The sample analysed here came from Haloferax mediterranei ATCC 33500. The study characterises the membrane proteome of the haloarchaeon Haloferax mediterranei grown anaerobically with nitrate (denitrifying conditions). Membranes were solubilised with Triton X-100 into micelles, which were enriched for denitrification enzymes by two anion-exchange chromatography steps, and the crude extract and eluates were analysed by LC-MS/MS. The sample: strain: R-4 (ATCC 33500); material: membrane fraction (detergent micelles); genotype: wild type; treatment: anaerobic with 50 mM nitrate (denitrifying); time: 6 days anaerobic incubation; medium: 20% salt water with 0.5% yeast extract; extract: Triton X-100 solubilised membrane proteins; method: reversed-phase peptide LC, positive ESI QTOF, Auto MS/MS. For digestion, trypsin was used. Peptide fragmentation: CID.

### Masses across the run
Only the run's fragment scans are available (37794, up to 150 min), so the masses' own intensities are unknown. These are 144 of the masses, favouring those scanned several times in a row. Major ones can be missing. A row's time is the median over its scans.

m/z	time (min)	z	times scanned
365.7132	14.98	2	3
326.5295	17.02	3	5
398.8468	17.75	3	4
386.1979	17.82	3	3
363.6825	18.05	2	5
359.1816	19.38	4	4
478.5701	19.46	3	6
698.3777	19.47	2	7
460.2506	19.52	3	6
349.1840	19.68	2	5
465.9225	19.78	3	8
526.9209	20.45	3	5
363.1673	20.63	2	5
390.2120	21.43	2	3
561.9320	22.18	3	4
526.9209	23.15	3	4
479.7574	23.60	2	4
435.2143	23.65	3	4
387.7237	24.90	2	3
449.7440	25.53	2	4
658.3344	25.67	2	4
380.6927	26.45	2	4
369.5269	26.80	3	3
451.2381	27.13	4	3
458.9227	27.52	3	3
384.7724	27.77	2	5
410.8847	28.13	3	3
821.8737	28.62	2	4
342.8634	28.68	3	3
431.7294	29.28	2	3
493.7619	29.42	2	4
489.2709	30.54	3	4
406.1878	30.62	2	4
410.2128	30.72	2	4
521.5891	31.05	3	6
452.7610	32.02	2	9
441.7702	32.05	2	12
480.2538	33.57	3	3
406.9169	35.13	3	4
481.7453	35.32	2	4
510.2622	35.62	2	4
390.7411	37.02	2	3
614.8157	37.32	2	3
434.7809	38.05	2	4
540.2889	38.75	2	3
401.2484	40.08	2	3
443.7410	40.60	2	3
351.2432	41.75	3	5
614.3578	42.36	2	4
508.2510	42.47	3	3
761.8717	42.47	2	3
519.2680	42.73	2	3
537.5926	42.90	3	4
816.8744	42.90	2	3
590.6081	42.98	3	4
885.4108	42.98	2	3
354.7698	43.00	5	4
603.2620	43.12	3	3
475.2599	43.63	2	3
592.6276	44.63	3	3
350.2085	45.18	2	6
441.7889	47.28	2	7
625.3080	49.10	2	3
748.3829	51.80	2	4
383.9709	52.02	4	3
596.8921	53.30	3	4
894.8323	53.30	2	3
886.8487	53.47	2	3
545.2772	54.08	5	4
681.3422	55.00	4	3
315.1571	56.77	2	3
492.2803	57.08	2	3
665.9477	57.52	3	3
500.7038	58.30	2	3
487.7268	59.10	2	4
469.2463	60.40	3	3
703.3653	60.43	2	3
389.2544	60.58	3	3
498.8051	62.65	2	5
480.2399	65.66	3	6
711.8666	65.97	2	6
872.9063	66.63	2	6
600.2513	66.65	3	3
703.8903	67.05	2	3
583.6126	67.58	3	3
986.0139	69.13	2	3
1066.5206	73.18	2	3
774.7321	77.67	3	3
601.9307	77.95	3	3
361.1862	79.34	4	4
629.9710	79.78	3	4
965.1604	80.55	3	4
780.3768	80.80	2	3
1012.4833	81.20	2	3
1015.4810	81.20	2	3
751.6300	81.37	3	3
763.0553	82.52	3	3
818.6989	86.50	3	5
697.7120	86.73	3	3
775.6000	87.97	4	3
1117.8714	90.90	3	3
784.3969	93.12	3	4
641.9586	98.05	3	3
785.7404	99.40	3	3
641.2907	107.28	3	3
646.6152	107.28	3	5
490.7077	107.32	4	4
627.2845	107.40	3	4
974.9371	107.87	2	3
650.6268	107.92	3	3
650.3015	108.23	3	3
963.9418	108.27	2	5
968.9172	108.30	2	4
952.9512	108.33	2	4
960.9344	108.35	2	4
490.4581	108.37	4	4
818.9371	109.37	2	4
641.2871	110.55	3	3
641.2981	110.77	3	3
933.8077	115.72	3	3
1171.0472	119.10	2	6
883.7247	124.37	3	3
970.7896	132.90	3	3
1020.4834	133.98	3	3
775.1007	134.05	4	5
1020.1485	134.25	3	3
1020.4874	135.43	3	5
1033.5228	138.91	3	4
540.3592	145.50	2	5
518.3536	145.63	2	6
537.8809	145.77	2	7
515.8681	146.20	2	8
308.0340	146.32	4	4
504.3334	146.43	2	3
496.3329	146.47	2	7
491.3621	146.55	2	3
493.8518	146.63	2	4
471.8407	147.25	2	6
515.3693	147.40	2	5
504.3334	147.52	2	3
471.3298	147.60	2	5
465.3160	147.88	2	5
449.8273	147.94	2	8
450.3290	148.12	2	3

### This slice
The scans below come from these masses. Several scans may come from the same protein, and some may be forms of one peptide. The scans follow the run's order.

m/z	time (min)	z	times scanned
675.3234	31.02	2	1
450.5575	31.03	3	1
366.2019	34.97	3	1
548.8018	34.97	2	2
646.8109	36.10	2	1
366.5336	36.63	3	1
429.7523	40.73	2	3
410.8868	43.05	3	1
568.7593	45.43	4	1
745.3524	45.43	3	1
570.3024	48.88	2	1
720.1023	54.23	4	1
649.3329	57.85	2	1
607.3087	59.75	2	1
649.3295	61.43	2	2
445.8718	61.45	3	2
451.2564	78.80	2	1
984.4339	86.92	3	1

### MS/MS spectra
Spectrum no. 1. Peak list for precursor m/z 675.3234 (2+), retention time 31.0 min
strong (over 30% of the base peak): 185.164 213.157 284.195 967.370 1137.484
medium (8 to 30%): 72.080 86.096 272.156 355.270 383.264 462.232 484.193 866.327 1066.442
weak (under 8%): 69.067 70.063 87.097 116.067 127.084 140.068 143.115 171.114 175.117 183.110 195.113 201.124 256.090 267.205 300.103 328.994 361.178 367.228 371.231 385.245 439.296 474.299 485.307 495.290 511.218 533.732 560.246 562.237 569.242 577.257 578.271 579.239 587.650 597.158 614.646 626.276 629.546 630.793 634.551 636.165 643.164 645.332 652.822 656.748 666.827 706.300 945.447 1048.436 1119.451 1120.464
Assignment: VIAVTC(cam)EDTGER (confidence 99%)
Protein: Uncharacterized protein (HFX_5081, I3R9K6)
Annotated peaks: imm(V) 72.08, imm(L/I) 86.10, internal AV 171.11, y1 175.12, a2 185.16, internal VT 201.12, b2 213.16, b3 284.20, a4 355.27, y3 361.18, b4 383.26, internal IAVT 385.25, y4 462.23, y8^2+ 484.19, y9^2+ 533.73, y10-H2O^2+ 560.25, y10^2+ 569.24, y5 577.26, y6 706.30, y7 866.33, y8 967.37, y9-H2O 1048.44, y9 1066.44, y10-NH3 1120.46, y10 1137.48

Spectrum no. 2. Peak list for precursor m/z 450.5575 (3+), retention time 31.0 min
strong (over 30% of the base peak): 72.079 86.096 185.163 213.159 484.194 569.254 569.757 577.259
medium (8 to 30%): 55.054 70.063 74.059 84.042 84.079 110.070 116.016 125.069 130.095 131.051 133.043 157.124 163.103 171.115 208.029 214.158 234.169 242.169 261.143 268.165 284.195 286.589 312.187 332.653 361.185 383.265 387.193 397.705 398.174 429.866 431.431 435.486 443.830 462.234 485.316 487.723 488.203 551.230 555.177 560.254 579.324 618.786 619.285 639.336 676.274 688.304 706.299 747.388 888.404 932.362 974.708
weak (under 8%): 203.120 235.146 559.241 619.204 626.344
Same neutral mass as scan 1, in a different charge state and at about the same time. Recurring here: scan 1's b3, b4, y3, y4, y5, y6, y8^2+ and y10^2+.
Assignment: VIAVTC(cam)EDTGER (confidence 90%)
Protein: Uncharacterized protein (HFX_5081, I3R9K6)
Annotated peaks: imm(V) 72.08, imm(T) 74.06, imm(L/I) 86.10, imm(C(cam)) 133.04, internal AV 171.12, a2 185.16, b2 213.16, b3 284.20, y3 361.19, b4 383.27, y4 462.23, y8^2+ 484.19, y5-H2O 559.24, y10^2+ 569.25, y10^2+ M+1 569.76, y5 577.26, b6-H2O 626.34, y6 706.30, b8 888.40

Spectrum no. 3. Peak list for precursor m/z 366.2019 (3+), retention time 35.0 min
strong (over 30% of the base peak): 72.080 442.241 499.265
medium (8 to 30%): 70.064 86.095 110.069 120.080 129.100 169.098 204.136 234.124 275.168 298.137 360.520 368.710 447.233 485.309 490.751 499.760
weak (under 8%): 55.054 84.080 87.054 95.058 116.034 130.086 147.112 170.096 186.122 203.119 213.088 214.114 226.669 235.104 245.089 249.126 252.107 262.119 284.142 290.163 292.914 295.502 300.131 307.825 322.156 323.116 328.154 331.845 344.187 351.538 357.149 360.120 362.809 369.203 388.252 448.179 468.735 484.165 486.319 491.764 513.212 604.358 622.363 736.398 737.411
Assignment: VNFNHPLAGK (confidence 99%)
Protein: peptidylprolyl isomerase (C439_01857, M0J9I1)
Annotated peaks: imm(P) 70.06, imm(V) 72.08, imm(K-NH3) 84.08, imm(L/I) 86.10, imm(N) 87.05, imm(H) 110.07, imm(F) 120.08, y1-H2O 129.10, y1-NH3 130.09, y1 147.11, a2 186.12, y2 204.14, b2 214.11, internal NF-CO 234.12, internal NH 252.11, internal NF 262.12, y3 275.17, b5-NH3^2+ 298.14, prec-NH3^3+ 360.52, y7^2+ 368.71, y4 388.25, y8^2+ 442.24, b8^2+ 447.23, y5 485.31, y9-NH3^2+ 490.75, y9^2+ 499.27, y6 622.36, y7 736.40

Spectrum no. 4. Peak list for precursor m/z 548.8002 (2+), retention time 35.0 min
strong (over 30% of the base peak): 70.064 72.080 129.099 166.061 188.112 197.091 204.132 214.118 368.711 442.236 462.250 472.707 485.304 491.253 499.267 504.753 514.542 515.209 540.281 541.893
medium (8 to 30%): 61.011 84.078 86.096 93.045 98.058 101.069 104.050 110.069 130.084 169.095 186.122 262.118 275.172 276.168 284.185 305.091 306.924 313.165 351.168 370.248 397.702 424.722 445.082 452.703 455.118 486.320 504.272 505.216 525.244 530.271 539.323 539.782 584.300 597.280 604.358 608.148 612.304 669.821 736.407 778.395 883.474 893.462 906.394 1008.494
Same neutral mass as scan 3, at another charge and at about the same time. Recurring here: that scan's b2, y2, y3, y5, y7, y7^2+, y8^2+ and y9^2+.
Assignment: VNFNHPLAGK (confidence 99%)
Protein: peptidylprolyl isomerase (C439_01857, M0J9I1)
Annotated peaks: imm(P) 70.06, imm(V) 72.08, imm(L/I) 86.10, imm(H) 110.07, y1-NH3 130.08, a2 186.12, b2-NH3 197.09, y2 204.13, b2 214.12, y3 275.17, y7^2+ 368.71, y8^2+ 442.24, y5 485.30, y9^2+ 499.27, prec-H2O^2+ 539.78, prec-NH3^2+ 540.28, y7 736.41, y8 883.47, b8 893.46

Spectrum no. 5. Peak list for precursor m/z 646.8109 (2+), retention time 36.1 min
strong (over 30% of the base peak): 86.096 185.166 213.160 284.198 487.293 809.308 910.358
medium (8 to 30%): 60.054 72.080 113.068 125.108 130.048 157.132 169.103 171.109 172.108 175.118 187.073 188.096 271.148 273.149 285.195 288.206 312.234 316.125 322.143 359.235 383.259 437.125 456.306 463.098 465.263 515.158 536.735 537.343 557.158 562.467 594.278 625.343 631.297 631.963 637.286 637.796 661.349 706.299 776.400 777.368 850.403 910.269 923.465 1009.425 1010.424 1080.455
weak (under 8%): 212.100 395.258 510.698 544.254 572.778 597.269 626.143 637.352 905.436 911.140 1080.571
Compared with scan 1, this peptide measures about 57.03 Da lighter. Recurring here: that scan's b2, b3, b4, y1 and y6. Shifted by that mass: scan 1's y7 to 809.31, y8 to 910.36, y9 to 1009.43, y10 to 1080.46.
Assignment: VIAVTCEDTGER (confidence 99%)
Protein: Uncharacterized protein (HFX_5081, I3R9K6)
Annotated peaks: imm(V) 72.08, imm(L/I) 86.10, y1 175.12, a2 185.17, internal GE 187.07, b2 213.16, b3 284.20, b4 383.26, y11^2+ 597.27, prec-H2O^2+ 637.80, y6 706.30, y7 809.31, y8 910.36, y9 1009.43, y9 M+1 1010.42, y10 1080.46

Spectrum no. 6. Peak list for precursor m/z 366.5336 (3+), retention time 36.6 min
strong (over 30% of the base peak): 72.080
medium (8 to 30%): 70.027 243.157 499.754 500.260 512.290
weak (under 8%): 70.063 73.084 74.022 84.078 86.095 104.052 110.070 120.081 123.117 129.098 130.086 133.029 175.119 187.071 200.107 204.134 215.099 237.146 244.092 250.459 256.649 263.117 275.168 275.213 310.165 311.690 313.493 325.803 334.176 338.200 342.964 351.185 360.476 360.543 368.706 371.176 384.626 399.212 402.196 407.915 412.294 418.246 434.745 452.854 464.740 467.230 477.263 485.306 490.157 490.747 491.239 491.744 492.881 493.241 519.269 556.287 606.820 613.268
Compared with scan 4, the neutral mass is about 0.99 Da heavier. Recurring here: that scan's y2, y3, y5 and y7^2+. Moved by the same mass, divided by the ion's charge: scan 4's y9^2+ to 499.75.
Assignment: VN(deam)FNHPLAGK (confidence 85%)
Protein: peptidylprolyl isomerase (C439_01857, M0J9I1)
Annotated peaks: imm(P) 70.06, imm(V) 72.08, imm(V) M+1 73.08, imm(L/I) 86.10, imm(H) 110.07, imm(F) 120.08, y1-NH3 130.09, y2 204.13, b2 215.10, y5^2+ 243.16, y3 275.17, y6^2+ 311.69, a3 334.18, y7^2+ 368.71, b9-H2O^2+ 467.23, y5 485.31, y9-NH3^2+ 491.24, y9^2+ 499.75, y9^2+ M+1 500.26, b5 613.27

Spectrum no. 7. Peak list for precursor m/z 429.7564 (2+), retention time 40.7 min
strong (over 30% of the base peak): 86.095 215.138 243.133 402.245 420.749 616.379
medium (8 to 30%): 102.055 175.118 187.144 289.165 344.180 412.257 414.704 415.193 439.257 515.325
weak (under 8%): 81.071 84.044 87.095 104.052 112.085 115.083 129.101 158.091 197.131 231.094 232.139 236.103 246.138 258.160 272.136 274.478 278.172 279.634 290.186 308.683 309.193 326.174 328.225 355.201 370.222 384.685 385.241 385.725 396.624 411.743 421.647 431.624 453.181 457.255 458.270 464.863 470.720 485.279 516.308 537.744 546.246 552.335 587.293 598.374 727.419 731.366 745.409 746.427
Assignment: LETIIGGR (confidence 99%)
Protein: peptidylprolyl isomerase (C439_01857, M0J9I1)
Annotated peaks: imm(E-H2O) 84.04, imm(L/I) 86.10, imm(E) 102.06, imm(R-NH3) 112.09, y1-NH3 158.09, y1 175.12, a2 215.14, internal ET 231.09, y2 232.14, b2 243.13, y3-NH3 272.14, y3 289.17, b3-H2O 326.17, b3 344.18, internal TIIG 385.24, y4 402.25, prec-H2O^2+ 420.75, b4-H2O 439.26, y5 515.33, b5-H2O 552.34, y6-H2O 598.37, y6 616.38, y7-H2O 727.42, y7 745.41

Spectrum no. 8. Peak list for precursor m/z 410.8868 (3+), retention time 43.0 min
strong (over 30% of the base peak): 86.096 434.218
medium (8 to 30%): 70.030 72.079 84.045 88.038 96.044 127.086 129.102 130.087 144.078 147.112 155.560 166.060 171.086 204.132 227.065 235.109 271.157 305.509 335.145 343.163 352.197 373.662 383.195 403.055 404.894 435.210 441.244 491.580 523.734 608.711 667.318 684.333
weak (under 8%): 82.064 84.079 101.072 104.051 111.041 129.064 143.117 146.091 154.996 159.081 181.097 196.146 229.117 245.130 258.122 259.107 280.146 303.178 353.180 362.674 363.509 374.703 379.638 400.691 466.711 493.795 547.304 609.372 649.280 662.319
Assignment: QQIAQDIMQR (confidence 90%)
Protein: peptidylprolyl isomerase (C439_01857, M0J9I1)
Annotated peaks: imm(Q-NH3) 84.05, imm(L/I) 86.10, imm(D) 88.04, a1 101.07, imm(M) 104.05, y2 303.18, b3-H2O 352.20, b3-NH3 353.18, y3 434.22, b4 441.24, y4 547.30, y5 662.32, b6 684.33

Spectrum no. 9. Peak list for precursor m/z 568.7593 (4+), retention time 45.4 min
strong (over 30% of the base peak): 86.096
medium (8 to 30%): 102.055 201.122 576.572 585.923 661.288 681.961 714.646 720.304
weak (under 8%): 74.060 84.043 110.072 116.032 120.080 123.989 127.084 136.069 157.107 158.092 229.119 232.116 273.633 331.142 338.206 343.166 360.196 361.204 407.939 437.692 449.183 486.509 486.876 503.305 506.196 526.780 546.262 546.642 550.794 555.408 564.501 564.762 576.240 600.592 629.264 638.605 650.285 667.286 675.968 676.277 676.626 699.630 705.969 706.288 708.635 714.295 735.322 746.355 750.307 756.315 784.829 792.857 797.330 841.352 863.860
Assignment: no confident match

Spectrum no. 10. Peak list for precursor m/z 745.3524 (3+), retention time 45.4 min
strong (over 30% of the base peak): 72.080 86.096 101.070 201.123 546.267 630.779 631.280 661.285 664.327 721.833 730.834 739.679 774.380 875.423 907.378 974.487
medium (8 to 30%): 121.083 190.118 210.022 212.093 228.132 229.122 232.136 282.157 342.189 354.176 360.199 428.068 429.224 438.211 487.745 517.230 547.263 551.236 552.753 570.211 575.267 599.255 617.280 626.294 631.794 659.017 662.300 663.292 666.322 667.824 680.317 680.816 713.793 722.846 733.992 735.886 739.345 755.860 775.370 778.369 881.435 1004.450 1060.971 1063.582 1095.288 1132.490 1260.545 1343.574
Assignment: IDEDDRYPGAQVTIDGEQGR (confidence 99%)
Protein: peptidylprolyl isomerase (C439_01857, M0J9I1)
Annotated peaks: imm(V) 72.08, imm(L/I) 86.10, imm(Q) 101.07, a2 201.12, b2 229.12, y2 232.14, y3-H2O 342.19, internal PGAQ 354.18, y3 360.20, y8^2+ 438.21, y9^2+ 487.75, y5 546.27, b5-H2O 570.21, y17^3+ 626.29, b11^2+ 630.78, b11^2+ M+1 631.28, y6 661.29, y13^2+ 664.33, b12^2+ 680.32, b12^2+ M+1 680.82, b13-H2O^2+ 721.83, b13^2+ 730.83, prec-H2O^3+ 739.35, prec-NH3^3+ 739.68, y7 774.38, b14-H2O^2+ 778.37, y8 875.42, y16^2+ 881.44, b7 907.38, y9 974.49, b8 1004.45, y19^2+ 1060.97, b10 1132.49, b11 1260.55

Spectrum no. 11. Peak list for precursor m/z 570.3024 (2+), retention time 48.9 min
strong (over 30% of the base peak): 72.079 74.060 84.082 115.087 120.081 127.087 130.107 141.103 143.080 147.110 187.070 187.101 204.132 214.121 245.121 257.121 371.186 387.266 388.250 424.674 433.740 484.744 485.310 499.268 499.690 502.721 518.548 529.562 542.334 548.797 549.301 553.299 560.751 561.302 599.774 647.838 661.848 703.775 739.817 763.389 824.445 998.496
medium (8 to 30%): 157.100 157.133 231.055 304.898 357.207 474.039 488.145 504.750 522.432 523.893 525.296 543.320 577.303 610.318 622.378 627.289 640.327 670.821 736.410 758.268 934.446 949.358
Relative to scan 4, this peptide measures about 43.00 Da heavier. Recurring here: that scan's y2, y5, y7 and y9^2+. Moved by the same mass: that scan's b2 to 257.12.
Assignment: (carb)-VNFNHPLAGK (confidence 90%)
Protein: peptidylprolyl isomerase (C439_01857, M0J9I1)
Annotated peaks: imm(V) 72.08, imm(K-NH3) 84.08, a1 115.09, imm(F) 120.08, b1 143.08, y2 204.13, b2 257.12, y4 388.25, y5 485.31, y9^2+ 499.27, prec-H2O^2+ 561.30, y6 622.38, y7 736.41

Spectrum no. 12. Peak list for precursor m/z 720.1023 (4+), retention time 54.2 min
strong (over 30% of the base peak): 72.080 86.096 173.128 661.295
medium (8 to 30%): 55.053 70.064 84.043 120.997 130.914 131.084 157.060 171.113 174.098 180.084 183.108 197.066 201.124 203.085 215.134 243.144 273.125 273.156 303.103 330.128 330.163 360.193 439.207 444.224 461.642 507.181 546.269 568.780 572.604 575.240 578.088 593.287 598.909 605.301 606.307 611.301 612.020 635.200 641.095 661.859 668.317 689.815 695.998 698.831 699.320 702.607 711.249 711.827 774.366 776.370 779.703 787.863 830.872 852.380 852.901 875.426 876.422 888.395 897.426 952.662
Assignment: TVSANK(carb)IDEDDRYPGAQVTIDGEQGR (confidence 35%)
Protein: peptidylprolyl isomerase (C439_01857, M0J9I1), if the peptide is right
Annotated peaks: imm(P) 70.06, imm(V) 72.08, imm(L/I) 86.10, a2 173.13, b2 201.12, y3 360.19, internal SANK(carb) 444.22, y5 546.27, y6 661.30, b18^3+ 668.32, y7 774.37, b15^2+ 852.90, y8 875.43

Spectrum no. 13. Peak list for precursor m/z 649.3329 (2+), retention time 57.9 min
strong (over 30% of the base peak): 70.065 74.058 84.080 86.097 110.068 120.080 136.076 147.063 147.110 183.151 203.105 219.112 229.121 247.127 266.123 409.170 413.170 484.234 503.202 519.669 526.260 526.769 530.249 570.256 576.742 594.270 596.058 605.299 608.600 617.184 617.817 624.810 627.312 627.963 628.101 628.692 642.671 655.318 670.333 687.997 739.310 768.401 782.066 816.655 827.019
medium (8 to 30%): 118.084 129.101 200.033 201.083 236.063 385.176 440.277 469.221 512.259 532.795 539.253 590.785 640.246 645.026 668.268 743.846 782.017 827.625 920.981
Assignment: LFEHQLPDAEV (confidence 90%)
Protein: Uncharacterized protein (HFX_5081, I3R9K6)
Annotated peaks: imm(P) 70.07, imm(L/I) 86.10, y1 118.08, imm(F) 120.08, y2-H2O 229.12, y2 247.13, b9^2+ 526.26, y5 530.25, b10^2+ 590.79, b5 655.32, b6 768.40

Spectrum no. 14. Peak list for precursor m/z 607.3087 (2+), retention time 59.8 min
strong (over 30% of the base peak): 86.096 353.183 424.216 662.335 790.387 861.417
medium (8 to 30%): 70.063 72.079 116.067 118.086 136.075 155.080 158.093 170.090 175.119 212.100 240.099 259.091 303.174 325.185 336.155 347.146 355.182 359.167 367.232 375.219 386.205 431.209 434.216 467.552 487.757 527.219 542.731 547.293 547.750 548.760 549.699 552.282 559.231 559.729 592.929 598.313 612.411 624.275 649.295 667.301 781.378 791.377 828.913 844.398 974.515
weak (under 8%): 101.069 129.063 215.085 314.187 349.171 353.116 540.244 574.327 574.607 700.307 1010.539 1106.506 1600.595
Against scan 8, this peptide measures about 17.04 Da lighter. The peaks in common include that scan's y2, y3, y4 and y5. Shifted by that mass: scan 8's b4 to 424.22, b6 to 667.30.
Assignment: (pyro)-QQIAQDIMQR (confidence 99%)
Protein: peptidylprolyl isomerase (C439_01857, M0J9I1)
Annotated peaks: imm(L/I) 86.10, y1-NH3 158.09, y1 175.12, a2 212.10, b2 240.10, y2 303.17, a3 325.19, b3-NH3 336.16, b3 353.18, b4 424.22, y7^2+ 431.21, y3 434.22, y8^2+ 487.76, y4 547.29, b5 552.28, b6-H2O 649.30, y5 662.34, b6 667.30, y6 790.39, y7-NH3 844.40, y7 861.42, y8 974.52

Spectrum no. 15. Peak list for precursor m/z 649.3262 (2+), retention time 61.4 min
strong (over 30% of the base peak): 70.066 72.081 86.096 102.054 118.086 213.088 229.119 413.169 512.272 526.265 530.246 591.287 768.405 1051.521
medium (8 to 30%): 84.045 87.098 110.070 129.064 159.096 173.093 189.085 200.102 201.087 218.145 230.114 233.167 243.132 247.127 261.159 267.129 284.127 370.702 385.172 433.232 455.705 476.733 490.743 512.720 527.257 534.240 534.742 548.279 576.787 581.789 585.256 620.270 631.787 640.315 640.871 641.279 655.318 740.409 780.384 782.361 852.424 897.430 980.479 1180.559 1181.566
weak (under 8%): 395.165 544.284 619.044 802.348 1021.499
The same precursor as scan 13, but 4 min later. The peaks in common include that scan's b5, b6, b9^2+, y1, y2 and y5.
Assignment: LFEHQLPDAEV (confidence 99%)
Protein: Uncharacterized protein (HFX_5081, I3R9K6)
Annotated peaks: imm(P) 70.07, imm(V) 72.08, imm(E-H2O) 84.05, imm(L/I) 86.10, imm(L/I) M+1 87.10, imm(E) 102.05, imm(H) 110.07, y1 118.09, internal AE-CO 173.09, internal AE 201.09, internal PD 213.09, y2-H2O 229.12, a2 233.17, y2 247.13, b2 261.16, internal EHQ 395.17, internal PDAE 413.17, b7^2+ 433.23, b8^2+ 490.74, b9^2+ 526.27, b4 527.26, y5 530.25, b10-H2O^2+ 581.79, prec-H2O^2+ 640.32, b5 655.32, a6 740.41, b6 768.41, b8 980.48, b9 1051.52, b10 1180.56, b10 M+1 1181.57

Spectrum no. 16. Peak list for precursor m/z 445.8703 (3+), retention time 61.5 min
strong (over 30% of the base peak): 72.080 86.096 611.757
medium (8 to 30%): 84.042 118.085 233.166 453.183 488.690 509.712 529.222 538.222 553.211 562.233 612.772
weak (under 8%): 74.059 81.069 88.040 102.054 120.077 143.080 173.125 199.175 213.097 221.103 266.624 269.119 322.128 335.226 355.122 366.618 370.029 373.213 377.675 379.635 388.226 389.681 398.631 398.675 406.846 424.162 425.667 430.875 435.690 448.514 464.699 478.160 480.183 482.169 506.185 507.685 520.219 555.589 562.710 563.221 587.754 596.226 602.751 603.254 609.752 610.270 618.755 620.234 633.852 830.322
Assignment: no peptide assigned

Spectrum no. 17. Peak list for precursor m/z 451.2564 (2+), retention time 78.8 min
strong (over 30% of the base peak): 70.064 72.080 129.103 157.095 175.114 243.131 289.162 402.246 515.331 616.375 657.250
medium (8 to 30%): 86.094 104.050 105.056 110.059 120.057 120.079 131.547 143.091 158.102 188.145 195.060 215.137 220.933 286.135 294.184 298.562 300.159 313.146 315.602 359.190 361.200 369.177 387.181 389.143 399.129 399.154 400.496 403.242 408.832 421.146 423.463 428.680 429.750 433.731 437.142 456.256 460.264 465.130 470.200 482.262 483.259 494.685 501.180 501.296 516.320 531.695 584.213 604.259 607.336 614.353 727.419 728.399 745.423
Relative to scan 7, this peptide measures about 43.00 Da heavier. Recurring here: that scan's y3, y4, y5, y6 and y7. Shifted by that mass: scan 7's b2 to 286.14, b3 to 387.18.
Assignment: (carb)-LETIIGGR (confidence 90%)
Protein: peptidylprolyl isomerase (C439_01857, M0J9I1)
Annotated peaks: imm(L/I) 86.09, a1 129.10, b1 157.10, b2 286.14, y3 289.16, a3 359.19, b3-H2O 369.18, b3 387.18, y4 402.25, b4-H2O 482.26, y5 515.33, y6 616.38, y7-H2O 727.42, y7-NH3 728.40, y7 745.42

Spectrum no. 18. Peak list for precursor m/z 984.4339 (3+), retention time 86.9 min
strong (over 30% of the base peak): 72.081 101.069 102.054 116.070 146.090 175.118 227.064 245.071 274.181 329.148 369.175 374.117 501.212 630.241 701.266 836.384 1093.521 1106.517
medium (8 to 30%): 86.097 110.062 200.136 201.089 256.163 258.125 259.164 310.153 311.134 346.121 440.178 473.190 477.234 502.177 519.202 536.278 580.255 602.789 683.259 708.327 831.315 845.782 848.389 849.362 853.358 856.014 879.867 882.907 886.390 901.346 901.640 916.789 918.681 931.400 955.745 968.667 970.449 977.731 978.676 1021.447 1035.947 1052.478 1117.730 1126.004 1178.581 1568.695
Assignment: (ac)-SDEQQAEAEQVDEEVESGIQDGDFVR (confidence 90%)
Protein: peptidylprolyl isomerase (C439_01857, M0J9I1)
Annotated peaks: imm(V) 72.08, imm(L/I) 86.10, imm(Q) 101.07, a1 102.05, y1 175.12, b2-H2O 227.06, b2 245.07, y2 274.18, a3 346.12, b3 374.12, b4 502.18, y4 536.28, y11-H2O^2+ 602.79, b5 630.24, b6-H2O 683.26, b6 701.27, y6 708.33, y7 836.38, b8 901.35, y19-H2O^2+ 1052.48, y10 1093.52, y20^2+ 1126.00

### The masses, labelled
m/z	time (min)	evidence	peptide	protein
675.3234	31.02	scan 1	VIAVTC(cam)EDTGER	Uncharacterized protein (I3R9K6)
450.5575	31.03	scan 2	VIAVTC(cam)EDTGER	Uncharacterized protein (I3R9K6)
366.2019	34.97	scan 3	VNFNHPLAGK	peptidylprolyl isomerase (M0J9I1)
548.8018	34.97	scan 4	VNFNHPLAGK	peptidylprolyl isomerase (M0J9I1)
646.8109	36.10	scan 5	VIAVTCEDTGER	Uncharacterized protein (I3R9K6)
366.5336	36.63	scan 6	VN(deam)FNHPLAGK	peptidylprolyl isomerase (M0J9I1)
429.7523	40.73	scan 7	LETIIGGR	peptidylprolyl isomerase (M0J9I1)
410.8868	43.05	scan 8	QQIAQDIMQR	peptidylprolyl isomerase (M0J9I1)
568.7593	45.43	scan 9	unlabelled	-
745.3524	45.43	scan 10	IDEDDRYPGAQVTIDGEQGR	peptidylprolyl isomerase (M0J9I1)
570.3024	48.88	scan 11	(carb)-VNFNHPLAGK	peptidylprolyl isomerase (M0J9I1)
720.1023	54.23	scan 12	TVSANK(carb)IDEDDRYPGAQVTIDGEQGR (only a guess)	peptidylprolyl isomerase (M0J9I1), if the peptide is right
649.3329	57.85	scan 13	LFEHQLPDAEV	Uncharacterized protein (I3R9K6)
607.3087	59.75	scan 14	(pyro)-QQIAQDIMQR	peptidylprolyl isomerase (M0J9I1)
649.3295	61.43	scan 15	LFEHQLPDAEV	Uncharacterized protein (I3R9K6)
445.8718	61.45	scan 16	unlabelled	-
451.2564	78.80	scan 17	(carb)-LETIIGGR	peptidylprolyl isomerase (M0J9I1)
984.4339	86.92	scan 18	(ac)-SDEQQAEAEQVDEEVESGIQDGDFVR	peptidylprolyl isomerase (M0J9I1)

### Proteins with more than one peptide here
- Scans 1, 2, 5, 13 and 15: 2 peptides of Uncharacterized protein (HFX_5081, I3R9K6). These scans cover residues 305-327 of its 327 residues.
- Scans 3, 4, 6, 7, 8, 10, 11, 14, 17 and 18: 5 peptides of peptidylprolyl isomerase (C439_01857, M0J9I1). These scans cover residues 26-51, 140-167, 170-179 and 268-277 of its 335 residues. Scan 12 may belong here too.